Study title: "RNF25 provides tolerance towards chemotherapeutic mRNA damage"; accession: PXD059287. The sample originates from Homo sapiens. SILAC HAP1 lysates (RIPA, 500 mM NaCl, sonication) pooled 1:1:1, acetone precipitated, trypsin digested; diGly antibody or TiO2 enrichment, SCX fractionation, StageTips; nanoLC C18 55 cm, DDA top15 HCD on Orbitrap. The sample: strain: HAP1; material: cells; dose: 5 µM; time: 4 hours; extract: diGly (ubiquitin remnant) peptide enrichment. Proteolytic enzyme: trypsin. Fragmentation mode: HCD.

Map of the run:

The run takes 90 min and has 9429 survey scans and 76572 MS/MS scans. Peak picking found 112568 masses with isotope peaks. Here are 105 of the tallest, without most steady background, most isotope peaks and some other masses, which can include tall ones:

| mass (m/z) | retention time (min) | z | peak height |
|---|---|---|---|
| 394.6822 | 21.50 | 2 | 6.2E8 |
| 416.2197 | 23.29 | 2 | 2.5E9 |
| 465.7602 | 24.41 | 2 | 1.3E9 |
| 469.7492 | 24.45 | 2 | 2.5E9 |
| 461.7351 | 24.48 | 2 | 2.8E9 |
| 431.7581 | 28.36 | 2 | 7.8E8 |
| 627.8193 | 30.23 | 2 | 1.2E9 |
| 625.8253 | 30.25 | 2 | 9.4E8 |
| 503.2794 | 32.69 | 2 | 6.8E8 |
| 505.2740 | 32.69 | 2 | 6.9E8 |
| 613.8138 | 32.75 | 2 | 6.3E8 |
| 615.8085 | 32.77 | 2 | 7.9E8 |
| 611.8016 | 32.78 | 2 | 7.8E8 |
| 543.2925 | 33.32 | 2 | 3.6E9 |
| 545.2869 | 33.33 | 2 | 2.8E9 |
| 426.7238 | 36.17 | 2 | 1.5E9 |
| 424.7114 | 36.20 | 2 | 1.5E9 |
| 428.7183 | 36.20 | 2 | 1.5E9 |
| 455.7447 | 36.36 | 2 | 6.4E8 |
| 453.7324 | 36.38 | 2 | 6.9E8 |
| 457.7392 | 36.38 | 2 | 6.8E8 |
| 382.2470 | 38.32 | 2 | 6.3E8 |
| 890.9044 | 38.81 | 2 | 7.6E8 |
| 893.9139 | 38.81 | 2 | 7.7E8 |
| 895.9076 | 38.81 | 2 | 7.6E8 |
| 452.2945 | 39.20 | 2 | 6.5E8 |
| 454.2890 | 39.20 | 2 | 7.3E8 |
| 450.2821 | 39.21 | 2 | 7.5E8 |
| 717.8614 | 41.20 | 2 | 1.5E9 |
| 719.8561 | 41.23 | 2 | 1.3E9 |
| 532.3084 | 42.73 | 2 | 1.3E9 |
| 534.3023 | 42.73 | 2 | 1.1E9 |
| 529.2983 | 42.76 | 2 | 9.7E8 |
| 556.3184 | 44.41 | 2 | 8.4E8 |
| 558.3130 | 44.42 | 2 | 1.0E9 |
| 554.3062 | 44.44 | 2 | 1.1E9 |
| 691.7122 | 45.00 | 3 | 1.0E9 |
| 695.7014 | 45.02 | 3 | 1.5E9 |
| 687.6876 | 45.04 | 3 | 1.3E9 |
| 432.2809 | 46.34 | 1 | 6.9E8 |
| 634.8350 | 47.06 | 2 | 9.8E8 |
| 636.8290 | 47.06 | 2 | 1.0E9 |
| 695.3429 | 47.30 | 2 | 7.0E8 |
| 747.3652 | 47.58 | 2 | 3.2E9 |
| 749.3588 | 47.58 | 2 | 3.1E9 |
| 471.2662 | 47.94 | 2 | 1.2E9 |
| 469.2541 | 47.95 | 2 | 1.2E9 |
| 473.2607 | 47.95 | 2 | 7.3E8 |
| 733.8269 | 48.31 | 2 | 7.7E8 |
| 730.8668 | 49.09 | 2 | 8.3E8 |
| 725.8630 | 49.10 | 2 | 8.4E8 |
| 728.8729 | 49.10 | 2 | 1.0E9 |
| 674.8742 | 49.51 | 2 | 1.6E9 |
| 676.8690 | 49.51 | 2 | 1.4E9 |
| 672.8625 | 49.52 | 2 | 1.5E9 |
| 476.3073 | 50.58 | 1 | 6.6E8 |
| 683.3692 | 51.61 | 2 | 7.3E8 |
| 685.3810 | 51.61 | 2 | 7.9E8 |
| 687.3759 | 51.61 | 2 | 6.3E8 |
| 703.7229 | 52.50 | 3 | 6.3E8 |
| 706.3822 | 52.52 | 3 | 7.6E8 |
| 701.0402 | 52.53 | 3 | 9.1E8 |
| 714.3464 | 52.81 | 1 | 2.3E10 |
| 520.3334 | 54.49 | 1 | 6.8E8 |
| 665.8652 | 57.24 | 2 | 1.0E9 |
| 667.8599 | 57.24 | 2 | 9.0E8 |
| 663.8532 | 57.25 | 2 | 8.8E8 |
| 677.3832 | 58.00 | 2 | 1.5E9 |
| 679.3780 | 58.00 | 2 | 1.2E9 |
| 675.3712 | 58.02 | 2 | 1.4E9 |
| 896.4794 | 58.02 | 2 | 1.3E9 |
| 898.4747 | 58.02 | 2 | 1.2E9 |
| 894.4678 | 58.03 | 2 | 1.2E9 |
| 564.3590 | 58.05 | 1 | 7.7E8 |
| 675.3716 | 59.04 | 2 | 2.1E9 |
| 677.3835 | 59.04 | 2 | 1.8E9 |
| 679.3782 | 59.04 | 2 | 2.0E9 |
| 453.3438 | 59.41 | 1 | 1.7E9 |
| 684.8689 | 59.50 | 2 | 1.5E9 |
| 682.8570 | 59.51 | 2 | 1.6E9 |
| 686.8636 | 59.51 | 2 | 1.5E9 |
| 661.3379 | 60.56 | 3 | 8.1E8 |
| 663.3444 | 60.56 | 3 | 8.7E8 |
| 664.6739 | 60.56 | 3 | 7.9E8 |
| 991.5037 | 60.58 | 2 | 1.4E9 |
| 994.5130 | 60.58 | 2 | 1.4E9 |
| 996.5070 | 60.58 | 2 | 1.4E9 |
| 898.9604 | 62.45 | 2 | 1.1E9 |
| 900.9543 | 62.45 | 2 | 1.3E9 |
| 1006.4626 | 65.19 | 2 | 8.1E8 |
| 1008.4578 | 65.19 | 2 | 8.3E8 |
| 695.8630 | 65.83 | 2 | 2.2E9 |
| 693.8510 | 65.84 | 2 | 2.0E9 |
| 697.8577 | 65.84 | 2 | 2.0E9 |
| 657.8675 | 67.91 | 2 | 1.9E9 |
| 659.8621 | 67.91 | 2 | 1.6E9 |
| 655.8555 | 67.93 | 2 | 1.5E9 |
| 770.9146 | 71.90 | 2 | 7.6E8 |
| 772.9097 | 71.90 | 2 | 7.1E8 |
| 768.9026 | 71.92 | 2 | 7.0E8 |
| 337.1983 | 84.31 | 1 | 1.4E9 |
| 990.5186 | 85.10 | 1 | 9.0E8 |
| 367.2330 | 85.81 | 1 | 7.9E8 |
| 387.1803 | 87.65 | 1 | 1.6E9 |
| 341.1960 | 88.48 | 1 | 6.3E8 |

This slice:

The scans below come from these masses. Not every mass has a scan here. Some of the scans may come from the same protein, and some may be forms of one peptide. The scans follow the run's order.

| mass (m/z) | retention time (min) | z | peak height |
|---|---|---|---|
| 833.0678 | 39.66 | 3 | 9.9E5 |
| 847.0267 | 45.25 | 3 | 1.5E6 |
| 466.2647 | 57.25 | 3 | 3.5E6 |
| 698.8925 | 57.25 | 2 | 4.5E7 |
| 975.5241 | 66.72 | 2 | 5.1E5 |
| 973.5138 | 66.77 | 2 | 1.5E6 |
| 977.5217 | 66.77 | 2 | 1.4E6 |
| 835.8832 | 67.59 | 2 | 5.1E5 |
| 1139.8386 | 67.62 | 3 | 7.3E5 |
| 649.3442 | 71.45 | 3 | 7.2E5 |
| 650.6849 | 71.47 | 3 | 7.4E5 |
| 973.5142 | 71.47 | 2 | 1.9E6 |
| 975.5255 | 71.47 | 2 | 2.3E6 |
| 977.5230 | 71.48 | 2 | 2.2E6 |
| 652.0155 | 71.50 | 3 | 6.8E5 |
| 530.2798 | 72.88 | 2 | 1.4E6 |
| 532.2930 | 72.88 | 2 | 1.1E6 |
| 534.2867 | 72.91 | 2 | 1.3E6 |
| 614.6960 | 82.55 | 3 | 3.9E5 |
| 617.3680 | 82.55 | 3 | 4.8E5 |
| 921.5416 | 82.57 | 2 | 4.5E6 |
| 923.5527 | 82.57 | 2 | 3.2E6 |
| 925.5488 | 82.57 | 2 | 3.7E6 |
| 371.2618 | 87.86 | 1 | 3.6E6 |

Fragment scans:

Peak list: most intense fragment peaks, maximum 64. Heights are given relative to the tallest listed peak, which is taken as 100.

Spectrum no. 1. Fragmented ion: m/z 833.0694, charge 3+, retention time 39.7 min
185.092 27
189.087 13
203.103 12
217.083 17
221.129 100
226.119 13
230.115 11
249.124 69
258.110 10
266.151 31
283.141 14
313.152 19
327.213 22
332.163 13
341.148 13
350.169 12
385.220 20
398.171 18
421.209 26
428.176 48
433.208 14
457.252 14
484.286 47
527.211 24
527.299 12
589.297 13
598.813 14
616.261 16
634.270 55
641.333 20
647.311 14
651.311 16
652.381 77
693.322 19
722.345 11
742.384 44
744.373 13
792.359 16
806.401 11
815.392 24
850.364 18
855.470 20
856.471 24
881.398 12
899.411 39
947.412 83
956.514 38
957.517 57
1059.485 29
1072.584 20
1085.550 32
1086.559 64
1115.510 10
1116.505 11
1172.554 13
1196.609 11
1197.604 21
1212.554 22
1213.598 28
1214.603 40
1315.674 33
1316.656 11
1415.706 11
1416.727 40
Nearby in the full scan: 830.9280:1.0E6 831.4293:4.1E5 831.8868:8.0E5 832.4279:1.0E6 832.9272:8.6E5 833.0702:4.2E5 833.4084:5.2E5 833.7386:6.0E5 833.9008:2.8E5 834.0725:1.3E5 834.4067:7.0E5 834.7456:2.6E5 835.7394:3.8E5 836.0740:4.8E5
Peak assignments: 634.270 = y6 | 899.411 = y9 +PPA | 385.220 = b3 +K[+114.0429]AA | 484.286 = b4 +V | 652.381 = b6 +PA | 1072.584 = b10 | 742.384 = b14^2+ | 189.087 = y2-H2O | 616.261 = y6-H2O | 881.398 = y9-H2O | 641.333 = b12-NH3^2+ | 266.151 = internal-PAP | 313.152 = internal-PSQ | 341.148 = internal-QDP | 398.171 = internal-GQDP | 421.209 = internal-PPPE | 428.176 = internal-PSQD | 527.211 = internal-PEGQD | 589.297 = internal-PAPPPE
Top candidate: K[+114.0429]AAVPAPPPEPEGQDPPAPSQDTS
Match confidence: probable
Source protein: Biorientation of chromosomes in cell division protein 1 (BOD1, Q96IK1)

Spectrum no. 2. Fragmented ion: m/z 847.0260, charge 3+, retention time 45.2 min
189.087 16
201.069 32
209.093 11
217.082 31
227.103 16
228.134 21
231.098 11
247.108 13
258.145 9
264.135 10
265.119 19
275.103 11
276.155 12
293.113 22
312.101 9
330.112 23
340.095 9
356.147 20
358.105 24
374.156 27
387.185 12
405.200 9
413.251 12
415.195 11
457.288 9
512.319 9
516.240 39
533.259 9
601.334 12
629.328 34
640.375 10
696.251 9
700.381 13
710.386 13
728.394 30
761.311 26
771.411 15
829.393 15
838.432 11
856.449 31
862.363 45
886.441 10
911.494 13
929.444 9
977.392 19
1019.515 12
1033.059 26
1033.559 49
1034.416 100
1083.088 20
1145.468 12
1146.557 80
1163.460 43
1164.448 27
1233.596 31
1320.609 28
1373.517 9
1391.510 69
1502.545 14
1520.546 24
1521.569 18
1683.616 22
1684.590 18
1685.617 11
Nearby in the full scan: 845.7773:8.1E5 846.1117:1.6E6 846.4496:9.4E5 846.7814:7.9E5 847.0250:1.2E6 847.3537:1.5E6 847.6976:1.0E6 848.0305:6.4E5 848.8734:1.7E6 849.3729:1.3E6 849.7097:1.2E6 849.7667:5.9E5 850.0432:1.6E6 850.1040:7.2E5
Peak assignments: 276.155 = y2 +EK | 405.200 = y3 +E | 533.259 = y4 +Q | 761.311 = y5 +C[+125.0477] | 862.363 = y6 +T | 977.392 = y7 +D | 1034.416 = y8 +G | 1163.460 = y9 +E | 1391.510 = y10 +C[+125.0477] | 696.251 = y10^2+ | 1520.546 = y11 +E | 1683.616 = y12 +Y | 217.082 = b2 +TD | 516.240 = b4 +GK[+114.0429] | 629.328 = b5 +I | 728.394 = b6 +V | 856.449 = b7 +Q | 1019.515 = b8 +Y | 258.145 = y2-H2O | 387.185 = y3-H2O | 1373.517 = y10-H2O | 1502.545 = y11-H2O | 710.386 = b6-H2O | 838.432 = b7-H2O | 189.087 = a2 | 601.334 = a5 | 228.134 = internal-VQ | 265.119 = internal-YE-CO | 275.103 = internal-YE-H2O | 293.113 = internal-YE | 312.101 = internal-TC[+125.0477]-H2O | 330.112 = internal-TC[+125.0477] | 340.095 = internal-EC[+125.0477]-H2O | 358.105 = internal-EC[+125.0477] | 413.251 = internal-GK[+114.0429]I | 415.195 = internal-DGK[+114.0429] | 512.319 = internal-GK[+114.0429]IV
Top candidate: TDGK[+114.0429]IVQYEC[+125.0477]EGDTC[+125.0477]QEEK
Match confidence: probable
Source protein: BRCA1-associated protein (BRAP, Q7Z569)

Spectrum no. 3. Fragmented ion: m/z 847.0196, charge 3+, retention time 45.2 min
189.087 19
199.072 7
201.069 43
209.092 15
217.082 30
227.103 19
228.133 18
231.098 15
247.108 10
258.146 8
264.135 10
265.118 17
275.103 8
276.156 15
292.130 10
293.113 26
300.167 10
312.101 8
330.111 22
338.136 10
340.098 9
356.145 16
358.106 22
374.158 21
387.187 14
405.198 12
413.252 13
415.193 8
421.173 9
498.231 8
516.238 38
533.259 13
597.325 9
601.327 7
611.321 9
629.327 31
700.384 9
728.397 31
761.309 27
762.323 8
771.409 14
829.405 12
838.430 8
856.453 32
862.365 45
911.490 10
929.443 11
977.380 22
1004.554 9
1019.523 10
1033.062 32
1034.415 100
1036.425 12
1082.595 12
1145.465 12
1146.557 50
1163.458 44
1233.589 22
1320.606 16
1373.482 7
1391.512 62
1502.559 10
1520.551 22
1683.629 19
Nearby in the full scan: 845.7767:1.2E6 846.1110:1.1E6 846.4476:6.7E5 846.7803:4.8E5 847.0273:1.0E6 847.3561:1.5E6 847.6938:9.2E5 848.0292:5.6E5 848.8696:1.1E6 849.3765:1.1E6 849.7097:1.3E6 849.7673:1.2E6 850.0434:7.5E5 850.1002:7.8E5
The same precursor as scan 2 and at about the same time. Recurring here: scan 2's y5, y6, y7, y8, y9, y10, y11 and y12.
Peak assignments: 276.156 = y2 +EK | 405.198 = y3 +E | 533.259 = y4 +Q | 761.309 = y5 +C[+125.0477] | 862.365 = y6 +T | 977.380 = y7 +D | 1034.415 = y8 +G | 1163.458 = y9 +E | 1391.512 = y10 +C[+125.0477] | 1520.551 = y11 +E | 1683.629 = y12 +Y | 217.082 = b2 +TD | 516.238 = b4 +GK[+114.0429] | 629.327 = b5 +I | 728.397 = b6 +V | 856.453 = b7 +Q | 1019.523 = b8 +Y | 258.146 = y2-H2O | 387.187 = y3-H2O | 1373.482 = y10-H2O | 1502.559 = y11-H2O | 199.072 = b2-H2O | 498.231 = b4-H2O | 611.321 = b5-H2O | 838.430 = b7-H2O | 189.087 = a2 | 601.327 = a5 | 228.133 = internal-VQ | 264.135 = internal-QY-CO | 265.118 = internal-YE-CO | 275.103 = internal-YE-H2O | 292.130 = internal-QY | 293.113 = internal-YE | 300.167 = internal-GK[+114.0429] | 312.101 = internal-TC[+125.0477]-H2O | 330.111 = internal-TC[+125.0477] | 340.098 = internal-EC[+125.0477]-H2O | 358.106 = internal-EC[+125.0477] | 413.252 = internal-GK[+114.0429]I | 415.193 = internal-DGK[+114.0429] | 421.173 = internal-QYE
Top candidate: TDGK[+114.0429]IVQYEC[+125.0477]EGDTC[+125.0477]QEEK
Match confidence: probable
Source protein: BRCA1-associated protein (BRAP, Q7Z569)

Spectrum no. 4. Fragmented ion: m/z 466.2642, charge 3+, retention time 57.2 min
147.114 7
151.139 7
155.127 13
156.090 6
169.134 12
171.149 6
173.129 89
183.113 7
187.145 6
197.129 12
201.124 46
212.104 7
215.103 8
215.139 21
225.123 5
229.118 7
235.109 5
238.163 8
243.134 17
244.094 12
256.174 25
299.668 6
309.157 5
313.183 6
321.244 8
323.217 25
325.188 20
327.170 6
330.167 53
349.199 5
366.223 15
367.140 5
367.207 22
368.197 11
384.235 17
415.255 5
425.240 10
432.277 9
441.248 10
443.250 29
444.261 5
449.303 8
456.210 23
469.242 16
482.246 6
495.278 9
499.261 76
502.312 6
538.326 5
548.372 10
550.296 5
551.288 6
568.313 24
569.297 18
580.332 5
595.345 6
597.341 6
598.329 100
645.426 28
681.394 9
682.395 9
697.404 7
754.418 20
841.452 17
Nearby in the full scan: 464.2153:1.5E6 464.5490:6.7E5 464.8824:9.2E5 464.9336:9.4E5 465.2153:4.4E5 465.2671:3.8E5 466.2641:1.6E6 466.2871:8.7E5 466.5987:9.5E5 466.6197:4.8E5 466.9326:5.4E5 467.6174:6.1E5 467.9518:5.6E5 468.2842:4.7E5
Peak assignments: 155.127 = y1 +K[+8.0142] | 256.174 = y2 +T | 384.235 = y3 +Q | 499.261 = y4 +D | 598.329 = y5 +V | 299.668 = y5^2+ | 697.404 = y6 +V | 349.199 = y6^2+ | 754.418 = y7 +G | 841.452 = y8 +S | 201.124 = b2 +TV | 330.167 = b3 +E | 443.250 = b4 +L | 238.163 = y2-H2O | 366.223 = y3-H2O | 367.207 = y3-NH3 | 183.113 = b2-H2O | 425.240 = b4-H2O | 538.326 = b5-H2O | 173.129 = a2 | 415.255 = a4 | 215.103 = internal-VD | 215.139 = internal-EL-CO | 225.123 = internal-EL-H2O | 229.118 = internal-VE | 243.134 = internal-EL | 244.094 = internal-DQ
Top candidate: TVELLSGVVDQTK[+8.0142]
Match confidence: secure
Source protein: Electrogenic aspartate/glutamate antiporter SLC25A13, mitochondrial (SLC25A13, Q9UJS0)

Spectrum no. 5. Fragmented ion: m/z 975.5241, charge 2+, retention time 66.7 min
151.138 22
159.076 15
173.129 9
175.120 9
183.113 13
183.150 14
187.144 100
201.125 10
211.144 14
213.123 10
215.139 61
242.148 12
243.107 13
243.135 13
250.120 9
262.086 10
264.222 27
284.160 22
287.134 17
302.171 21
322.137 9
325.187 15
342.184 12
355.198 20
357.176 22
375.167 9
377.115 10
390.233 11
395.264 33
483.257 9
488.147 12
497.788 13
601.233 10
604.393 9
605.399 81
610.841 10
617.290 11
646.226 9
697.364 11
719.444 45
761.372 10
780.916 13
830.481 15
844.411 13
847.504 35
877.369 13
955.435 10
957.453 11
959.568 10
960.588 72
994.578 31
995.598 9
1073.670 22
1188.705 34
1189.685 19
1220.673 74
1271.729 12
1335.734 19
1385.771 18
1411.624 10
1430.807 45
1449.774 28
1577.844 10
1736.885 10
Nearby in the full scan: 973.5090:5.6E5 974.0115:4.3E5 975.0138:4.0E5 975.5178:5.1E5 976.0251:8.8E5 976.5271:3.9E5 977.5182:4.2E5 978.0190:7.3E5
Peak assignments: 151.138 = y1 +K[+4.0251] | 264.222 = y2 +I | 395.264 = y3 +M | 605.399 = y5 +PL | 719.444 = y6 +N | 847.504 = y7 +Q | 960.588 = y8 +L | 1073.670 = y9 +I | 1188.705 = y10 +D | 1335.734 = y11 +M[+15.9949] | 1449.774 = y12 +N | 1577.844 = y13 +Q | 215.139 = b2 +TI | 302.171 = b3 +S | 877.369 = b8 | 830.481 = y7-NH3 | 1271.729 = y11-CH4SO | 1385.771 = y12-CH4SO | 780.916 = y13-NH3^2+ | 284.160 = b3-H2O | 355.198 = b4-H2O | 483.257 = b5-H2O | 187.144 = a2 | 159.076 = internal-SA | 173.129 = internal-IS-CO | 183.113 = internal-IS-H2O | 183.150 = internal-PL-CO | 201.125 = internal-IS | 211.144 = internal-PL | 243.107 = internal-QN | 262.086 = internal-NM[+15.9949] | 287.134 = internal-SAQ | 325.187 = internal-NPL | 342.184 = internal-PLM | 377.115 = internal-NM[+15.9949]D
Top candidate: TISAQNM[+15.9949]DILQNPLMIK[+4.0251]
Match confidence: secure
Source protein: Alpha-N-acetylgalactosaminidase (NAGA, P17050)

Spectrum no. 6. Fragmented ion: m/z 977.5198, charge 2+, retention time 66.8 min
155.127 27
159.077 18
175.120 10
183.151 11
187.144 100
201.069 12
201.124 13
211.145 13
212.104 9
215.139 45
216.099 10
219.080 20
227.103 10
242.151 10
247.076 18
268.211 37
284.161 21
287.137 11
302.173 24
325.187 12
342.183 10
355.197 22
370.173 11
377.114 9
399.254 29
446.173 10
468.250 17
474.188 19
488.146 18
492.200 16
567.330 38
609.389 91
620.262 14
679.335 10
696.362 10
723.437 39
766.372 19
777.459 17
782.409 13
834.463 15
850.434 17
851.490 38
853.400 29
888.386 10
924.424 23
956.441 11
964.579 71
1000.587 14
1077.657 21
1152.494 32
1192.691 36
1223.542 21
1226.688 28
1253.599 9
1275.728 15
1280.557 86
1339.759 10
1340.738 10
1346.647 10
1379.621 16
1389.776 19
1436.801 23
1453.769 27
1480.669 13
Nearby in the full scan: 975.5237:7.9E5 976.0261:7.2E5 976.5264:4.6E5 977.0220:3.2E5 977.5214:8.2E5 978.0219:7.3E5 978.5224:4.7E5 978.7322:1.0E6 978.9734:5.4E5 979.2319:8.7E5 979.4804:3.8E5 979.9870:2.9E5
Against scan 5, the neutral mass is about 3.99 Da heavier. Shared peaks include that scan's b2 and b3. Moved by the same mass: that scan's y1 to 155.127, y2 to 268.211, y3 to 399.254, y5 to 609.389, y6 to 723.437.
Peak assignments: 155.127 = y1 +K[+8.0142] | 268.211 = y2 +I | 399.254 = y3 +M | 609.389 = y5 +PL | 723.437 = y6 +N | 851.490 = y7 +Q | 964.579 = y8 +L | 1077.657 = y9 +I | 1192.691 = y10 +D | 1453.769 = y12 +NM[+15.9949] | 215.139 = b2 +TI | 302.173 = b3 +S | 834.463 = y7-NH3 | 1275.728 = y11-CH4SO | 1389.776 = y12-CH4SO | 782.409 = y13-H2O^2+ | 284.161 = b3-H2O | 355.197 = b4-H2O | 187.144 = a2 | 159.077 = internal-SA | 183.151 = internal-PL-CO | 201.124 = internal-IS | 211.145 = internal-PL | 212.104 = internal-NP | 242.151 = internal-LQ | 287.137 = internal-SAQ | 325.187 = internal-NPL | 342.183 = internal-PLM | 377.114 = internal-NM[+15.9949]D
Top candidate: TISAQNM[+15.9949]DILQNPLMIK[+8.0142]
Match confidence: secure
Source protein: Alpha-N-acetylgalactosaminidase (NAGA, P17050)

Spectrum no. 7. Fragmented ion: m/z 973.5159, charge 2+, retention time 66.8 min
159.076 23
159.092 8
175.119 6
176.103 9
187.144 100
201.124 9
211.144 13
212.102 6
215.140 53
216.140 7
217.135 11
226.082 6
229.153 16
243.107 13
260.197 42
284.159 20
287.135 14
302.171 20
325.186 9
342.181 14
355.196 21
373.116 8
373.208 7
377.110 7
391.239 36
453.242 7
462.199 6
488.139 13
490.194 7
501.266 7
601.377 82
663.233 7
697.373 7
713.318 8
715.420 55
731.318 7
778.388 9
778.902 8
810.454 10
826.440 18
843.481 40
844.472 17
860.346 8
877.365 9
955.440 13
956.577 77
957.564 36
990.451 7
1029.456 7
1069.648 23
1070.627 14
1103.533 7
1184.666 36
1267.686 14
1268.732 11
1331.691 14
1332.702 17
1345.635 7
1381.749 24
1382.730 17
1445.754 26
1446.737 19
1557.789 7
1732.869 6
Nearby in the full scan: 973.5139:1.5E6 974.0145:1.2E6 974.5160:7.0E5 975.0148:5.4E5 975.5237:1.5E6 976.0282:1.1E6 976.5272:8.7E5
Relative to scan 5, this peptide measures about 4.02 Da lighter. Recurring here: scan 5's b2, b3 and b8. Shifted by that mass: that scan's y3 to 391.239, y5 to 601.377, y6 to 715.420, y7 to 843.481, y8 to 956.577.
Peak assignments: 260.197 = y2 +IK | 391.239 = y3 +M | 601.377 = y5 +PL | 715.420 = y6 +N | 843.481 = y7 +Q | 956.577 = y8 +L | 1069.648 = y9 +I | 1184.666 = y10 +D | 1331.691 = y11 +M[+15.9949] | 1445.754 = y12 +N | 215.140 = b2 +TI | 302.171 = b3 +S | 373.208 = b4 +A | 501.266 = b5 +Q | 877.365 = b8 +NM[+15.9949]D | 990.451 = b9 +I | 1103.533 = b10 +L | 1345.635 = b12 +QN | 826.440 = y7-NH3 | 1381.749 = y12-CH4SO | 778.388 = y13-H2O^2+ | 778.902 = y13-NH3^2+ | 284.159 = b3-H2O | 355.196 = b4-H2O | 860.346 = b8-NH3 | 187.144 = a2 | 159.076 = internal-SA | 201.124 = internal-IS | 211.144 = internal-PL | 212.102 = internal-NP | 243.107 = internal-QN | 287.135 = internal-SAQ | 325.186 = internal-NPL | 377.110 = internal-NM[+15.9949]D | 453.242 = internal-LQNP | 490.194 = internal-NM[+15.9949]DI | 1332.702 = y11 isotope
Top candidate: TISAQNM[+15.9949]DILQNPLMIK
Match confidence: probable
Source protein: Alpha-N-acetylgalactosaminidase (NAGA, P17050)

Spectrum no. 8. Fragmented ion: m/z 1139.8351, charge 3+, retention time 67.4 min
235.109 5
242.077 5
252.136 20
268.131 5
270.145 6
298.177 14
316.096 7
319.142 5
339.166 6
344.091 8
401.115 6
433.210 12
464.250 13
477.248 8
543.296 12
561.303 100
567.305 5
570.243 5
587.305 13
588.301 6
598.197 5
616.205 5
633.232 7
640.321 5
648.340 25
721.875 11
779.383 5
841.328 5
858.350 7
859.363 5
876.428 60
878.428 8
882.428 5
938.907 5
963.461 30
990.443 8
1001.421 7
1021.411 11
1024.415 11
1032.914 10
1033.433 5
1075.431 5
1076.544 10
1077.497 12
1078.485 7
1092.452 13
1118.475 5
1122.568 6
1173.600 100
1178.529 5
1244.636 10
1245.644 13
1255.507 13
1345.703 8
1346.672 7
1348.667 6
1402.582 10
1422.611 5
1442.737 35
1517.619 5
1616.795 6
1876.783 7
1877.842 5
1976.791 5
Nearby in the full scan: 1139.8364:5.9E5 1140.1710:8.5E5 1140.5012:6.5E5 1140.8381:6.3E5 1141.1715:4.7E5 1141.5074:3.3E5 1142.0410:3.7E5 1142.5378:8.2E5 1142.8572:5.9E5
Peak assignments: 464.250 = y4 | 561.303 = y5 +P | 648.340 = y6 +S | 779.383 = y7 +M | 876.428 = y8 +P | 963.461 = y9 +S | 1076.544 = y10 +L | 1173.600 = y11 +P | 587.305 = y11^2+ | 1244.636 = y12 +A | 1345.703 = y13 +T | 1442.737 = y14 +P | 721.875 = y14^2+ | 1616.795 = y16 +SS | 344.091 = b2 +DC[+125.0477] | 401.115 = b3 +G | 616.205 = b5 +SQ | 858.350 = b6 +K[+114.0429] | 1021.411 = b7 +Y | 1092.452 = b8 +A | 1255.507 = b9 +Y | 1402.582 = b10 +F | 598.197 = b5-H2O | 841.328 = b6-NH3 | 1075.431 = b8-NH3 | 1517.619 = b26-NH3^2+ | 316.096 = a2 | 235.109 = internal-YA | 252.136 = internal-PPG | 270.145 = internal-PTA | 298.177 = internal-PLS | 319.142 = internal-FNG | 339.166 = internal-SPPG | 477.248 = internal-K[+114.0429]YA | 1245.644 = y12 isotope
Top candidate: DC[+125.0477]GSQK[+114.0429]YAYFNGC[+125.0477]SSPTAPLSPMSPPGYK
Match confidence: probable
Source protein: Gap junction alpha-1 protein (GJA1, P17302)

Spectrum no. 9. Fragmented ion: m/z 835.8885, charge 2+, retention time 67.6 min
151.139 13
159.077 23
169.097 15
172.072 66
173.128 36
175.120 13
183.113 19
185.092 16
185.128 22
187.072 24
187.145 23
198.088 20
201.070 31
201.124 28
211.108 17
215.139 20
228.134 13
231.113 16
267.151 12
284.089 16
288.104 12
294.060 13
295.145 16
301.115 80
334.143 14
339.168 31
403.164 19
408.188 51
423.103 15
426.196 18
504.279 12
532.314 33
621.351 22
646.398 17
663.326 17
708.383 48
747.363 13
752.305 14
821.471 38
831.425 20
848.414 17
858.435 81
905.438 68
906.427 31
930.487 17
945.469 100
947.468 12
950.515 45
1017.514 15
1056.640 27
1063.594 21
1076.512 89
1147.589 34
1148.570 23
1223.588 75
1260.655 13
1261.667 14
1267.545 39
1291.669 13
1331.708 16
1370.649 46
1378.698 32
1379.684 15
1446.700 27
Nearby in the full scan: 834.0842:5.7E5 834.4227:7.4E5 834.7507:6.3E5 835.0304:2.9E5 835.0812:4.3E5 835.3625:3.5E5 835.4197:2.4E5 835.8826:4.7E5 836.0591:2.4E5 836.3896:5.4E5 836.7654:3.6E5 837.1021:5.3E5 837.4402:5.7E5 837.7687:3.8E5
Peak assignments: 185.128 = y1 +R[+10.0083] | 532.314 = y4 +FVT | 858.435 = y7 +PND | 945.469 = y8 +S | 1076.512 = y9 +M | 1223.588 = y10 +F | 1370.649 = y11 +F | 172.072 = b2 +NG | 301.115 = b3 +E | 284.089 = b3-NH3 | 334.143 = internal-GEF
Top candidate: NGEFFMSPNDFVTR[+10.0083]
Match confidence: probable
Source protein: Electrogenic aspartate/glutamate antiporter SLC25A13, mitochondrial (SLC25A13, Q9UJS0)

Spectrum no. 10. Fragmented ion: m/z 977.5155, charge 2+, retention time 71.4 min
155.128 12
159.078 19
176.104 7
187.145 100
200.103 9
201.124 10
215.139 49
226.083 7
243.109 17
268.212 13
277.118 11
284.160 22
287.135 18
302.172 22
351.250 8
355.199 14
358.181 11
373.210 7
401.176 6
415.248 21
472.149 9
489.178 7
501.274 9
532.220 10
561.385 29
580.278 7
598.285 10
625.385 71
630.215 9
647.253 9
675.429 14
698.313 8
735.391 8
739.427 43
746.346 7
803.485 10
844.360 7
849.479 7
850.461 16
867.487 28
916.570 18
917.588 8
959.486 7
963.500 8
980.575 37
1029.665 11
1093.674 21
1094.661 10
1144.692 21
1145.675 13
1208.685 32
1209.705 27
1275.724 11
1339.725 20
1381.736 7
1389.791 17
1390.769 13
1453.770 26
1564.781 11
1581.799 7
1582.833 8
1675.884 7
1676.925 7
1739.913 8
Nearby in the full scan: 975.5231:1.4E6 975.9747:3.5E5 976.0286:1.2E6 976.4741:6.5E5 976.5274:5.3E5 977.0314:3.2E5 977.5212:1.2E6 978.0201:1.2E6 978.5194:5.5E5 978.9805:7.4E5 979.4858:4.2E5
Same precursor as scan 6, but 5 min later. A modification may sit on another residue here, which would move the fragments between the two sites. Shared peaks include scan 6's b2, b3, y1, y2 and y12.
Peak assignments: 155.128 = y1 +K[+8.0142] | 268.212 = y2 +I | 415.248 = y3 +M[+15.9949] | 625.385 = y5 +PL | 739.427 = y6 +N | 867.487 = y7 +Q | 980.575 = y8 +L | 1208.685 = y10 +DI | 1339.725 = y11 +M | 1453.770 = y12 +N | 1739.913 = y15 +SAQ | 215.139 = b2 +TI | 302.172 = b3 +S | 373.210 = b4 +A | 501.274 = b5 +Q | 746.346 = b7 +NM | 351.250 = y3-CH4SO | 561.385 = y5-CH4SO | 675.429 = y6-CH4SO | 803.485 = y7-CH4SO | 850.461 = y7-NH3 | 916.570 = y8-CH4SO | 1029.665 = y9-CH4SO | 1144.692 = y10-CH4SO | 1275.724 = y11-CH4SO | 284.160 = b3-H2O | 355.199 = b4-H2O | 598.285 = b6-NH3 | 844.360 = b8-NH3 | 187.145 = a2 | 159.078 = internal-SA | 200.103 = internal-AQ | 201.124 = internal-IS | 243.109 = internal-QN | 287.135 = internal-SAQ | 358.181 = internal-PLM[+15.9949] | 401.176 = internal-SAQN | 489.178 = internal-QNMD
Top candidate: TISAQNMDILQNPLM[+15.9949]IK[+8.0142]
Match confidence: secure
Source protein: Alpha-N-acetylgalactosaminidase (NAGA, P17050)

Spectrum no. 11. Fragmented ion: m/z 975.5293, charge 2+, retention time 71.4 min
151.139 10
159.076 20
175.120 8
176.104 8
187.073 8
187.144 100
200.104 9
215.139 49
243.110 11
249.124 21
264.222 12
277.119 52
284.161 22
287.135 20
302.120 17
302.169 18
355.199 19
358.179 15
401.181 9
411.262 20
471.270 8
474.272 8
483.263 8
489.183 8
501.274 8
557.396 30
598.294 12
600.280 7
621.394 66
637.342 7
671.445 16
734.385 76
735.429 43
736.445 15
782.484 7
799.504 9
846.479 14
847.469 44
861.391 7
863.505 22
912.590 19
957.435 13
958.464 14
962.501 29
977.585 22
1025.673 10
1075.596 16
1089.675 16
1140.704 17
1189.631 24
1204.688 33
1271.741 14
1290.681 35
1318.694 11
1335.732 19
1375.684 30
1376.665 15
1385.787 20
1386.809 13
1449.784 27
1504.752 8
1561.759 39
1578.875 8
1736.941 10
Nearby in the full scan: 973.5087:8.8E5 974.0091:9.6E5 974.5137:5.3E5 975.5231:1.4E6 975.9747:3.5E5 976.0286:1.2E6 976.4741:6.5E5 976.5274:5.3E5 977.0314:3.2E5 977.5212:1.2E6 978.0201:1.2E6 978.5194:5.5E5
Same precursor as scan 5, but 5 min later. A modification may sit on another residue here, which would move the fragments between the two sites. Shared peaks include scan 5's b2, b3, y1, y2, y11 and y12.
Peak assignments: 151.139 = y1 +K[+4.0251] | 264.222 = y2 +I | 411.262 = y3 +M[+15.9949] | 621.394 = y5 +PL | 735.429 = y6 +N | 863.505 = y7 +Q | 1089.675 = y9 +IL | 1204.688 = y10 +D | 1335.732 = y11 +M | 1449.784 = y12 +N | 215.139 = b2 +TI | 302.169 = b3 +S | 501.274 = b5 +AQ | 861.391 = b8 +NMD | 557.396 = y5-CH4SO | 671.445 = y6-CH4SO | 799.504 = y7-CH4SO | 846.479 = y7-NH3 | 912.590 = y8-CH4SO | 1025.673 = y9-CH4SO | 1271.741 = y11-CH4SO | 1318.694 = y11-NH3 | 1385.787 = y12-CH4SO | 284.161 = b3-H2O | 355.199 = b4-H2O | 483.263 = b5-H2O | 598.294 = b6-NH3 | 957.435 = b9-NH3 | 187.144 = a2 | 159.076 = internal-SA | 200.104 = internal-AQ | 243.110 = internal-QN | 287.135 = internal-SAQ | 358.179 = internal-PLM[+15.9949] | 401.181 = internal-SAQN
Top candidate: TISAQNMDILQNPLM[+15.9949]IK[+4.0251]
Match confidence: probable
Source protein: Alpha-N-acetylgalactosaminidase (NAGA, P17050)

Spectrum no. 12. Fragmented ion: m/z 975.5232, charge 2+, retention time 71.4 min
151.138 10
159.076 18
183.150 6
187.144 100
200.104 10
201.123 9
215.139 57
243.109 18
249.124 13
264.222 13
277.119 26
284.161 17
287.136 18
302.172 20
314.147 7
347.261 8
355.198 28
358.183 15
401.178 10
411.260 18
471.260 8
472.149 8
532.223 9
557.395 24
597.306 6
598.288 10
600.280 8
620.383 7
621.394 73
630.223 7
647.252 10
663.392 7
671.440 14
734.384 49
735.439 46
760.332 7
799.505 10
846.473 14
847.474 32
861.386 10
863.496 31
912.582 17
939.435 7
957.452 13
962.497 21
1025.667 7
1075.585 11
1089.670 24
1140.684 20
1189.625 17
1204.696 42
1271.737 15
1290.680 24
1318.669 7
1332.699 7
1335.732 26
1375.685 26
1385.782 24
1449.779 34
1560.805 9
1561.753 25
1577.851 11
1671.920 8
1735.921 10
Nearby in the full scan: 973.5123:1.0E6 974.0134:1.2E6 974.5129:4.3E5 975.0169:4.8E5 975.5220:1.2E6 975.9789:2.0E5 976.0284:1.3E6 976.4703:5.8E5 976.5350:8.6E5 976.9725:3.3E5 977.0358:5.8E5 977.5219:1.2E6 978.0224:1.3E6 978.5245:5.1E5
The same precursor as scan 5, but 5 min later. A modification may sit on another residue here, which would move the fragments between the two sites. The peaks in common include that scan's b2, b3, y1, y2, y11, y12 and y13.
Peak assignments: 151.138 = y1 +K[+4.0251] | 264.222 = y2 +I | 411.260 = y3 +M[+15.9949] | 621.394 = y5 +PL | 735.439 = y6 +N | 863.496 = y7 +Q | 1089.670 = y9 +IL | 1204.696 = y10 +D | 1335.732 = y11 +M | 1449.779 = y12 +N | 1577.851 = y13 +Q | 1735.921 = y15 +SA | 215.139 = b2 +TI | 302.172 = b3 +S | 861.386 = b8 | 347.261 = y3-CH4SO | 557.395 = y5-CH4SO | 671.440 = y6-CH4SO | 799.505 = y7-CH4SO | 846.473 = y7-NH3 | 912.582 = y8-CH4SO | 1025.667 = y9-CH4SO | 1271.737 = y11-CH4SO | 1385.782 = y12-CH4SO | 1560.805 = y13-NH3 | 284.161 = b3-H2O | 355.198 = b4-H2O | 597.306 = b6-H2O | 598.288 = b6-NH3 | 957.452 = b9-NH3 | 187.144 = a2 | 159.076 = internal-SA | 200.104 = internal-AQ | 201.123 = internal-IS | 243.109 = internal-QN | 287.136 = internal-SAQ | 314.147 = internal-AQN | 358.183 = internal-PLM[+15.9949] | 401.178 = internal-SAQN
Top candidate: TISAQNMDILQNPLM[+15.9949]IK[+4.0251]
Match confidence: secure
Source protein: Alpha-N-acetylgalactosaminidase (NAGA, P17050)

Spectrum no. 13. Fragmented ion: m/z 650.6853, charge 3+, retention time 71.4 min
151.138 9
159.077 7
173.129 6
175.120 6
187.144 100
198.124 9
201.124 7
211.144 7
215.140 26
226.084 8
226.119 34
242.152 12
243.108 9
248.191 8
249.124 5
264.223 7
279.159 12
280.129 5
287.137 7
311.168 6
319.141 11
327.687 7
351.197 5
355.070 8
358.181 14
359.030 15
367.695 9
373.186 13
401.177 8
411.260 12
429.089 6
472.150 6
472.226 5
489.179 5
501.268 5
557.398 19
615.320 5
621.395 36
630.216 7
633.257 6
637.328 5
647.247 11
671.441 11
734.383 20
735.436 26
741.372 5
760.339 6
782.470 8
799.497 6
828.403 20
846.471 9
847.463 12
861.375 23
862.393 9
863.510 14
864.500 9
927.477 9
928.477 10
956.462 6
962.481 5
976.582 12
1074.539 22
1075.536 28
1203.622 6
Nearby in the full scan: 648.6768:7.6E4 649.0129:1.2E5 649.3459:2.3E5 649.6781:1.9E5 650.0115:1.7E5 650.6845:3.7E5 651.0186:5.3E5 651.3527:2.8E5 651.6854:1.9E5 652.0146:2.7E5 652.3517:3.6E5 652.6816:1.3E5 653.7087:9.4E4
Same neutral mass as scan 5, at another charge, but 5 min later. A modification may sit on another residue here, which would move the fragments between the two sites. Shared peaks include scan 5's b2, y1 and y2.
Peak assignments: 151.138 = y1 +K[+4.0251] | 264.223 = y2 +I | 411.260 = y3 +M[+15.9949] | 621.395 = y5 +PL | 735.436 = y6 +N | 863.510 = y7 +Q | 976.582 = y8 +L | 215.140 = b2 +TI | 501.268 = b5 +SAQ | 615.320 = b6 +N | 861.375 = b8 +MD | 557.398 = y5-CH4SO | 671.441 = y6-CH4SO | 799.497 = y7-CH4SO | 846.471 = y7-NH3 | 956.462 = b9-H2O | 187.144 = a2 | 287.137 = internal-SAQ | 358.181 = internal-PLM[+15.9949] | 401.177 = internal-SAQN | 472.226 = internal-NPLM[+15.9949] | 489.179 = internal-QNMD
Top candidate: TISAQNMDILQNPLM[+15.9949]IK[+4.0251]
Match confidence: secure
Source protein: Alpha-N-acetylgalactosaminidase (NAGA, P17050)

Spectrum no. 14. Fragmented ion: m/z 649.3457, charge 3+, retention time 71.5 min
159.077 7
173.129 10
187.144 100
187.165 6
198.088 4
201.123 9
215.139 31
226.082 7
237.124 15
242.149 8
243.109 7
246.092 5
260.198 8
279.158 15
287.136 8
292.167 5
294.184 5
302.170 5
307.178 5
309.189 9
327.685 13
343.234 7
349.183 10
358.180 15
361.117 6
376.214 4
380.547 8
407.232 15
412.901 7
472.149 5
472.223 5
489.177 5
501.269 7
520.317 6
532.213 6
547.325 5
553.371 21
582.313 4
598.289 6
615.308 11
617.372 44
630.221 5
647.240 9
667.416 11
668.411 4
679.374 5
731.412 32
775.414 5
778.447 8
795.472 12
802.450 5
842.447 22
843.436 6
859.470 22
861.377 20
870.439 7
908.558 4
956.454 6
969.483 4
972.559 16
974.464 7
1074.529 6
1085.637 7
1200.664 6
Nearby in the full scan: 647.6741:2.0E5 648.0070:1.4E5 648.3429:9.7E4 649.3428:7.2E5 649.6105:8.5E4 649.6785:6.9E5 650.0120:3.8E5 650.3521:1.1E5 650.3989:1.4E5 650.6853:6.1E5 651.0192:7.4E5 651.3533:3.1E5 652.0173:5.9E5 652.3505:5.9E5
The same neutral mass as scan 7, in a different charge state, but 5 min later. A modification may sit on another residue here, which would move the fragments between the two sites. Shared peaks include scan 7's b2, b3, b5 and y2.
Peak assignments: 260.198 = y2 +IK | 407.232 = y3 +M[+15.9949] | 520.317 = y4 +L | 617.372 = y5 +P | 309.189 = y5^2+ | 731.412 = y6 +N | 859.470 = y7 +Q | 972.559 = y8 +L | 1085.637 = y9 +I | 1200.664 = y10 +D | 215.139 = b2 +TI | 302.170 = b3 +S | 501.269 = b5 +AQ | 615.308 = b6 +N | 861.377 = b8 +MD | 974.464 = b9 +I | 343.234 = y3-CH4SO | 553.371 = y5-CH4SO | 667.416 = y6-CH4SO | 795.472 = y7-CH4SO | 842.447 = y7-NH3 | 908.558 = y8-CH4SO | 598.289 = b6-NH3 | 956.454 = b9-H2O | 187.144 = a2 | 159.077 = internal-SA | 173.129 = internal-IS-CO | 201.123 = internal-IS | 242.149 = internal-LQ | 243.109 = internal-QN | 246.092 = internal-NM | 287.136 = internal-SAQ | 358.180 = internal-PLM[+15.9949] | 361.117 = internal-NMD | 472.223 = internal-NPLM[+15.9949] | 489.177 = internal-QNMD
Top candidate: TISAQNMDILQNPLM[+15.9949]IK
Match confidence: secure
Source protein: Alpha-N-acetylgalactosaminidase (NAGA, P17050)

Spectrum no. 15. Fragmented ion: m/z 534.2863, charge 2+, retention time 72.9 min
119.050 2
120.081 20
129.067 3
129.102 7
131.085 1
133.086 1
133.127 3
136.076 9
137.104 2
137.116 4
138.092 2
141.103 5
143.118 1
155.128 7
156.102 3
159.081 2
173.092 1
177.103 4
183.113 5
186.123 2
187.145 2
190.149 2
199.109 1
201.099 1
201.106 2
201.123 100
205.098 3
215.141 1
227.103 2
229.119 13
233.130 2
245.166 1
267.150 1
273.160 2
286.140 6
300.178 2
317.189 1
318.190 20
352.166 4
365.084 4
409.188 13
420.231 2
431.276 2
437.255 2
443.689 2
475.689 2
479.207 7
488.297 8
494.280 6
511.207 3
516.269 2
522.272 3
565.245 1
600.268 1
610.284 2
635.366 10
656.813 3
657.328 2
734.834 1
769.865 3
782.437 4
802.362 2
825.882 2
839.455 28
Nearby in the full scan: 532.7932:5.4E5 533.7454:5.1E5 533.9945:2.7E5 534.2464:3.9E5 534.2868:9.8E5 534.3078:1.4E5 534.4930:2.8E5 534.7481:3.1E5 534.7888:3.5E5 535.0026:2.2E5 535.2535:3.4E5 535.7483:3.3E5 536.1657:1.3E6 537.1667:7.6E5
Peak assignments: 155.128 = y1 +K[+8.0142] | 318.190 = y2 +Y | 431.276 = y3 +I | 488.297 = y4 +G | 635.366 = y5 +F | 782.437 = y6 +F | 839.455 = y7 +G | 420.231 = y7^2+ | 229.119 = b2 +DL | 286.140 = b3 +G | 137.116 = y1-H2O | 300.178 = y2-H2O | 201.123 = a2 | 177.103 = internal-GF-CO | 205.098 = internal-GF | 352.166 = internal-GFF | 409.188 = internal-GFFG | 120.081 = imm(F) | 136.076 = imm(Y)
Top candidate: DLGFFGIYK[+8.0142]
Match confidence: secure
Source protein: Electrogenic aspartate/glutamate antiporter SLC25A13, mitochondrial (SLC25A13, Q9UJS0)

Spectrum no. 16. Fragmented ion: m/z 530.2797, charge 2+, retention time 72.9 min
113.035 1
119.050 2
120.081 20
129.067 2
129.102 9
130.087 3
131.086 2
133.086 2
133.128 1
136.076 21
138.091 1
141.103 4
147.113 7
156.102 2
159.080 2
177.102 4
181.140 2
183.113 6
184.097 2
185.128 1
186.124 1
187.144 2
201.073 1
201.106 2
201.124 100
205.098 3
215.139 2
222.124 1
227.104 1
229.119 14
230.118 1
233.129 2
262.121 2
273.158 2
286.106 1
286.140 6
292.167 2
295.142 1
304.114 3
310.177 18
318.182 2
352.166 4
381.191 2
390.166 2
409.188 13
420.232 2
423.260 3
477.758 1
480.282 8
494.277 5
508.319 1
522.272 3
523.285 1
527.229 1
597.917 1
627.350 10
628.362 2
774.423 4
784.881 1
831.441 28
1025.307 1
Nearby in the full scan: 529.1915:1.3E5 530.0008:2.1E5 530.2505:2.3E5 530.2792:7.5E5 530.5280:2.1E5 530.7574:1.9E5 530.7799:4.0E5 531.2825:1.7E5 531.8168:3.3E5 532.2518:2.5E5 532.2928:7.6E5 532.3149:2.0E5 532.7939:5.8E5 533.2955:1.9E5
Compared with scan 15, the neutral mass is about 8.01 Da lighter. Recurring here: scan 15's b2 and b3. Moved by the same mass: that scan's y1 to 147.113, y2 to 310.177, y3 to 423.260, y4 to 480.282, y5 to 627.350.
Peak assignments: 147.113 = y1 +K | 310.177 = y2 +Y | 423.260 = y3 +I | 480.282 = y4 +G | 627.350 = y5 +F | 774.423 = y6 +F | 831.441 = y7 +G | 229.119 = b2 +DL | 286.140 = b3 +G | 129.102 = y1-H2O | 130.087 = y1-NH3 | 292.167 = y2-H2O | 201.124 = a2 | 177.102 = internal-GF-CO | 205.098 = internal-GF | 295.142 = internal-FF | 318.182 = internal-LGF | 352.166 = internal-GFF | 409.188 = internal-GFFG | 120.081 = imm(F) | 136.076 = imm(Y)
Top candidate: DLGFFGIYK
Match confidence: secure
Source protein: Electrogenic aspartate/glutamate antiporter SLC25A13, mitochondrial (SLC25A13, Q9UJS0)

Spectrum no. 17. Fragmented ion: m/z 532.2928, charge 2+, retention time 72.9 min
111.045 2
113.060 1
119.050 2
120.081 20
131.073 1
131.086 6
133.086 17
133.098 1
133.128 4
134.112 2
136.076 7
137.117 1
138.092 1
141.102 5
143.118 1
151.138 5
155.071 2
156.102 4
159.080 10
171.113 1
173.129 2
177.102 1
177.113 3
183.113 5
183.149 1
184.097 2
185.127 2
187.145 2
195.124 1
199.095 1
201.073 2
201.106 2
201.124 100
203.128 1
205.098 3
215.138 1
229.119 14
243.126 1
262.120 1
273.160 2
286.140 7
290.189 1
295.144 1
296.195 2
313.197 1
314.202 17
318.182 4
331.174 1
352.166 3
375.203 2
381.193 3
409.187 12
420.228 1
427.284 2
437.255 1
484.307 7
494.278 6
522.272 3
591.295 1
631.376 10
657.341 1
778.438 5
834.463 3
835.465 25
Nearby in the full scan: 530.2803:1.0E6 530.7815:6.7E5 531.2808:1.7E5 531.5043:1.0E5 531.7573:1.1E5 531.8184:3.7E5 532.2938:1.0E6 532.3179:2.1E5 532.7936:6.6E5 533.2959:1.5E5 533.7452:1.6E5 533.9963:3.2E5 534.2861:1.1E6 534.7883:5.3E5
Against scan 16, this peptide measures about 4.03 Da heavier. Recurring here: that scan's b2 and b3. Shifted by that mass: scan 16's y1 to 151.138, y2 to 314.202, y3 to 427.284, y4 to 484.307, y5 to 631.376.
Peak assignments: 151.138 = y1 +K[+4.0251] | 314.202 = y2 +Y | 427.284 = y3 +I | 484.307 = y4 +G | 631.376 = y5 +F | 778.438 = y6 +F | 835.465 = y7 +G | 229.119 = b2 +DL | 286.140 = b3 +G | 133.128 = y1-H2O | 134.112 = y1-NH3 | 201.124 = a2 | 143.118 = internal-LG-CO | 171.113 = internal-LG | 177.102 = internal-GF-CO | 205.098 = internal-GF | 295.144 = internal-FF | 318.182 = internal-LGF | 352.166 = internal-GFF | 409.187 = internal-GFFG | 120.081 = imm(F) | 136.076 = imm(Y)
Top candidate: DLGFFGIYK[+4.0251]
Match confidence: secure
Source protein: Electrogenic aspartate/glutamate antiporter SLC25A13, mitochondrial (SLC25A13, Q9UJS0)

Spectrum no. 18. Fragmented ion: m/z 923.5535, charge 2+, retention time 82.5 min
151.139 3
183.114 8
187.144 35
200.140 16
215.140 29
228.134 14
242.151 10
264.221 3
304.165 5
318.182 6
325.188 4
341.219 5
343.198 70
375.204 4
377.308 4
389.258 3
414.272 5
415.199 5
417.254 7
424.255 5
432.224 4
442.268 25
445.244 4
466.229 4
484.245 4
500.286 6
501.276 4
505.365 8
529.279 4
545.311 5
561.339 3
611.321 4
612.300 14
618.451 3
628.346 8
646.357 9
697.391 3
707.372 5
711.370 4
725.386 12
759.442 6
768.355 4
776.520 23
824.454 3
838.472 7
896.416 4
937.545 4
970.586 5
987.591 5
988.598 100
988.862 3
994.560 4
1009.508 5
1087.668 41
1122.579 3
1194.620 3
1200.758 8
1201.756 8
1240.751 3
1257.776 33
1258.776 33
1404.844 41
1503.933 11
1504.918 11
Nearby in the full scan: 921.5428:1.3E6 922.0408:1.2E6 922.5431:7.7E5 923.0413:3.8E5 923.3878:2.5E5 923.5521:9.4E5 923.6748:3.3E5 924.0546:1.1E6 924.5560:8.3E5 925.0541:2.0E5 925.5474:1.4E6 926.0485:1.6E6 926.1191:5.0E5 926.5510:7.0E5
Peak assignments: 151.139 = y1 +K[+4.0251] | 264.221 = y2 +L | 377.308 = y3 +L | 505.365 = y4 +Q | 618.451 = y5 +L | 776.520 = y7 +GT | 988.598 = y9 +PD | 1087.668 = y10 +V | 1200.758 = y11 +I | 1257.776 = y12 +G | 1404.844 = y13 +F | 215.140 = b2 +TL | 343.198 = b3 +Q | 442.268 = b4 +V | 646.357 = b6 +FG | 759.442 = b7 +I | 970.586 = y9-H2O | 1240.751 = y12-NH3 | 325.188 = b3-H2O | 424.255 = b4-H2O | 628.346 = b6-H2O | 937.545 = b9-H2O | 187.144 = a2 | 414.272 = a4 | 200.140 = internal-QV-CO | 228.134 = internal-QV | 242.151 = internal-LQ | 304.165 = internal-VFG | 318.182 = internal-FGI | 341.219 = internal-LQV | 375.204 = internal-QVF | 417.254 = internal-VFGI | 432.224 = internal-QVFG | 484.245 = internal-PDGTL | 612.300 = internal-PDGTLQ | 1201.756 = y11 isotope | 1258.776 = y12 isotope
Top candidate: TLQVFGIVPDGTLQLLK[+4.0251]
Match confidence: secure
Source protein: S-phase kinase-associated protein 2 (SKP2, Q13309)

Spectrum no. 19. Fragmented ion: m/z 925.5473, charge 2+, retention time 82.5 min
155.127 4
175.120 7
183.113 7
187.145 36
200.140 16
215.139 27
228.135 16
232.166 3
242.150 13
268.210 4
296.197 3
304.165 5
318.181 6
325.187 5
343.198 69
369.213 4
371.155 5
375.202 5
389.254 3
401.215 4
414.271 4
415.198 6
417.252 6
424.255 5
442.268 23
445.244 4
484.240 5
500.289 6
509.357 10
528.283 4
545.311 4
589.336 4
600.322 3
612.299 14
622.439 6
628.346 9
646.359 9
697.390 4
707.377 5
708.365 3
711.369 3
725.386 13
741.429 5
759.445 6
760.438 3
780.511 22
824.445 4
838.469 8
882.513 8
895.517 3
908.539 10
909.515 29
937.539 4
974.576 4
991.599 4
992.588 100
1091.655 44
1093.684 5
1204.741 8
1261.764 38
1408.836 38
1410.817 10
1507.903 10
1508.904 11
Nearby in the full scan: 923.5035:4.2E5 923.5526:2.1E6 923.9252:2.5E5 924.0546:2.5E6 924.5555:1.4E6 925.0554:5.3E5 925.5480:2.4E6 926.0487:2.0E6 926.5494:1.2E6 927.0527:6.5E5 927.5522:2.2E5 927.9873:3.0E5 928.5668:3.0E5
Against scan 18, the neutral mass is about 3.99 Da heavier. The peaks in common include scan 18's b2, b3, b4, b6 and b7. Moved by the same mass: scan 18's y1 to 155.127, y2 to 268.210, y4 to 509.357, y5 to 622.439, y7 to 780.511.
Peak assignments: 155.127 = y1 +K[+8.0142] | 268.210 = y2 +L | 509.357 = y4 +QL | 622.439 = y5 +L | 780.511 = y7 +GT | 992.588 = y9 +PD | 1091.655 = y10 +V | 1204.741 = y11 +I | 1261.764 = y12 +G | 1408.836 = y13 +F | 1507.903 = y14 +V | 215.139 = b2 +TL | 343.198 = b3 +Q | 442.268 = b4 +V | 589.336 = b5 +F | 646.359 = b6 +G | 759.445 = b7 +I | 974.576 = y9-H2O | 325.187 = b3-H2O | 424.255 = b4-H2O | 628.346 = b6-H2O | 741.429 = b7-H2O | 937.539 = b9-H2O | 187.145 = a2 | 414.271 = a4 | 200.140 = internal-QV-CO | 228.135 = internal-QV | 242.150 = internal-LQ | 304.165 = internal-VFG | 318.181 = internal-FGI | 371.155 = internal-PDGT | 375.202 = internal-QVF | 417.252 = internal-VFGI | 484.240 = internal-PDGTL | 612.299 = internal-PDGTLQ | 1508.904 = y14 isotope
Top candidate: TLQVFGIVPDGTLQLLK[+8.0142]
Match confidence: secure
Source protein: S-phase kinase-associated protein 2 (SKP2, Q13309)

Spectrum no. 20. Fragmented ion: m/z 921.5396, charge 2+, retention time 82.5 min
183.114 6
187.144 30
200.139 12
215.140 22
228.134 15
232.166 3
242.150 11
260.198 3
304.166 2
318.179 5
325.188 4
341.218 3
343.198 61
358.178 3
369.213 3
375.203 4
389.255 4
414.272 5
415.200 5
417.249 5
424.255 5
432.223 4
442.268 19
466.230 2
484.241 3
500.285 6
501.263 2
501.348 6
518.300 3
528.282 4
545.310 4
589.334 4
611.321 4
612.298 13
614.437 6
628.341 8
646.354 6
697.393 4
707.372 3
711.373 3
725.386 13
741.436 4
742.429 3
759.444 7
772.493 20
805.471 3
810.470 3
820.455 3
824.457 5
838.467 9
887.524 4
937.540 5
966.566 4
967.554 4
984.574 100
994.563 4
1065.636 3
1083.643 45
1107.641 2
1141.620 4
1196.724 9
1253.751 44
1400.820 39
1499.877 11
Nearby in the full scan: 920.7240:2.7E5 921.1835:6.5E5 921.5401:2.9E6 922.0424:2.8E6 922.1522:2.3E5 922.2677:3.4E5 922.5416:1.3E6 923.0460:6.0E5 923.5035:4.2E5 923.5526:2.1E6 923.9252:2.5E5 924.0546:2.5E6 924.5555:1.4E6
Relative to scan 18, the neutral mass is about 4.03 Da lighter. Recurring here: that scan's b2, b3, b4, b6 and b7. Moved by the same mass: that scan's y2 to 260.198, y4 to 501.348, y7 to 772.493, y9 to 984.574, y10 to 1083.643.
Peak assignments: 260.198 = y2 +LK | 501.348 = y4 +QL | 772.493 = y7 +GTL | 887.524 = y8 +D | 984.574 = y9 +P | 1083.643 = y10 +V | 1196.724 = y11 +I | 1253.751 = y12 +G | 1400.820 = y13 +F | 1499.877 = y14 +V | 215.140 = b2 +TL | 343.198 = b3 +Q | 442.268 = b4 +V | 589.334 = b5 +F | 646.354 = b6 +G | 759.444 = b7 +I | 966.566 = y9-H2O | 967.554 = y9-NH3 | 1065.636 = y10-H2O | 805.471 = y15-H2O^2+ | 325.188 = b3-H2O | 424.255 = b4-H2O | 628.341 = b6-H2O | 741.436 = b7-H2O | 937.540 = b9-H2O | 187.144 = a2 | 414.272 = a4 | 200.139 = internal-QV-CO | 228.134 = internal-QV | 242.150 = internal-LQ | 304.166 = internal-VFG | 318.179 = internal-FGI | 341.218 = internal-LQV | 375.203 = internal-QVF | 417.249 = internal-VFGI | 432.223 = internal-QVFG | 484.241 = internal-PDGTL | 612.298 = internal-PDGTLQ
Top candidate: TLQVFGIVPDGTLQLLK
Match confidence: secure
Source protein: S-phase kinase-associated protein 2 (SKP2, Q13309)

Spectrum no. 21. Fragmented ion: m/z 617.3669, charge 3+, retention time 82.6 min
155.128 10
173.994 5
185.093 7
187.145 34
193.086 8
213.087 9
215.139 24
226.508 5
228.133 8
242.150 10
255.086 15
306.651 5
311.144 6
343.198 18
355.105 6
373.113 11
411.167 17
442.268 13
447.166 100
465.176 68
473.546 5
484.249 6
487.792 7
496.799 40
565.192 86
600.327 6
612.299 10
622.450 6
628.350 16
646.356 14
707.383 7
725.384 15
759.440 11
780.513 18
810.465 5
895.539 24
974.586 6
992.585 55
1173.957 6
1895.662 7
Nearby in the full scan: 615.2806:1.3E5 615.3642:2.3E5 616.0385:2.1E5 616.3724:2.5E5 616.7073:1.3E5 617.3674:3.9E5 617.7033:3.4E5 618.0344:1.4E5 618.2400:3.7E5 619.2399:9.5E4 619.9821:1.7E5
The same neutral mass as scan 19, in a different charge state and at about the same time. Recurring here: that scan's b3, b4, b6, b7, y1, y5, y7 and y9.
Peak assignments: 155.128 = y1 +K[+8.0142] | 622.450 = y5 | 780.513 = y7 +GT | 895.539 = y8 +D | 992.585 = y9 +P | 496.799 = y9^2+ | 215.139 = b2 +TL | 343.198 = b3 +Q | 442.268 = b4 +V | 646.356 = b6 +FG | 759.440 = b7 +I | 974.586 = y9-H2O | 487.792 = y9-H2O^2+ | 628.350 = b6-H2O | 187.145 = a2 | 185.093 = internal-PD-CO | 213.087 = internal-PD | 242.150 = internal-LQ | 612.299 = internal-PDGTLQ
Top candidate: TLQVFGIVPDGTLQLLK[+8.0142]
Match confidence: secure
Source protein: S-phase kinase-associated protein 2 (SKP2, Q13309)

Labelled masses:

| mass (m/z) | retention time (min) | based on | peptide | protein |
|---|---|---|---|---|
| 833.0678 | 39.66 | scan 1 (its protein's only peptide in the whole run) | K[+114.0429]AAVPAPPPEPEGQDPPAPSQDTS | BOD1 (rests on one peptide) |
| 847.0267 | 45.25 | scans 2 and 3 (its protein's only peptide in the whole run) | TDGK[+114.0429]IVQYEC[+125.0477]EGDTC[+125.0477]QEEK | BRAP (rests on one peptide) |
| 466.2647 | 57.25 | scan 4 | TVELLSGVVDQTK[+8.0142] | SLC25A13 |
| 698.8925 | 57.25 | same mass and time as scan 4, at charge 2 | TVELLSGVVDQTK[+8.0142] | SLC25A13 |
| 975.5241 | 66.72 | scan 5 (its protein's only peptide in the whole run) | TISAQNM[+15.9949]DILQNPLMIK[+4.0251] | NAGA (rests on one peptide) |
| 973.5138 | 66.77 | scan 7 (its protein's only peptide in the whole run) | TISAQNM[+15.9949]DILQNPLMIK | NAGA (rests on one peptide) |
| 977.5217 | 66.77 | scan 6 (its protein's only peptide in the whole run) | TISAQNM[+15.9949]DILQNPLMIK[+8.0142] | NAGA (rests on one peptide) |
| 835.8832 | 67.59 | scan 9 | NGEFFMSPNDFVTR[+10.0083] | SLC25A13 |
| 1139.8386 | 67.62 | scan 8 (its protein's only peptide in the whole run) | DC[+125.0477]GSQK[+114.0429]YAYFNGC[+125.0477]SSPTAPLSPMSPPGYK | GJA1 (rests on one peptide) |
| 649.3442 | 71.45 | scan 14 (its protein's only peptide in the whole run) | TISAQNMDILQNPLM[+15.9949]IK | NAGA (rests on one peptide) |
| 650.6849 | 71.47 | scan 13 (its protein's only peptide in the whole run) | TISAQNMDILQNPLM[+15.9949]IK[+4.0251] | NAGA (rests on one peptide) |
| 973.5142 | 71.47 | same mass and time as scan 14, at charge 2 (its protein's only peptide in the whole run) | TISAQNMDILQNPLM[+15.9949]IK | NAGA (rests on one peptide) |
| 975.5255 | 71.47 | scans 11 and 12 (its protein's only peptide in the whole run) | TISAQNMDILQNPLM[+15.9949]IK[+4.0251] | NAGA (rests on one peptide) |
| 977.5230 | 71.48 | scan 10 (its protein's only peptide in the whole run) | TISAQNMDILQNPLM[+15.9949]IK[+8.0142] | NAGA (rests on one peptide) |
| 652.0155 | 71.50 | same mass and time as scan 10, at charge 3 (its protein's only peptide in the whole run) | TISAQNMDILQNPLM[+15.9949]IK[+8.0142] | NAGA (rests on one peptide) |
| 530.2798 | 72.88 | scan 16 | DLGFFGIYK | SLC25A13 |
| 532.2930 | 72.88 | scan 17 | DLGFFGIYK[+4.0251] | SLC25A13 |
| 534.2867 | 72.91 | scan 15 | DLGFFGIYK[+8.0142] | SLC25A13 |
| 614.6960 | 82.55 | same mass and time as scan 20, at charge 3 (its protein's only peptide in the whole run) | TLQVFGIVPDGTLQLLK | SKP2 (rests on one peptide) |
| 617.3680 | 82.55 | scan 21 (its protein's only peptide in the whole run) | TLQVFGIVPDGTLQLLK[+8.0142] | SKP2 (rests on one peptide) |
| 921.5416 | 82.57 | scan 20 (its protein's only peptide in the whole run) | TLQVFGIVPDGTLQLLK | SKP2 (rests on one peptide) |
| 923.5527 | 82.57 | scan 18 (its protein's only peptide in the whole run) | TLQVFGIVPDGTLQLLK[+4.0251] | SKP2 (rests on one peptide) |
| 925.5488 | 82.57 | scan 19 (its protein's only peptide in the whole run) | TLQVFGIVPDGTLQLLK[+8.0142] | SKP2 (rests on one peptide) |
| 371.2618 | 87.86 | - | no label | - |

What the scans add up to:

- Scans 4, 9, 15, 16 and 17: 3 peptides of Electrogenic aspartate/glutamate antiporter SLC25A13, mitochondrial (SLC25A13, Q9UJS0). These scans cover residues 30-43, 57-69 and 476-484 of its 675 residues.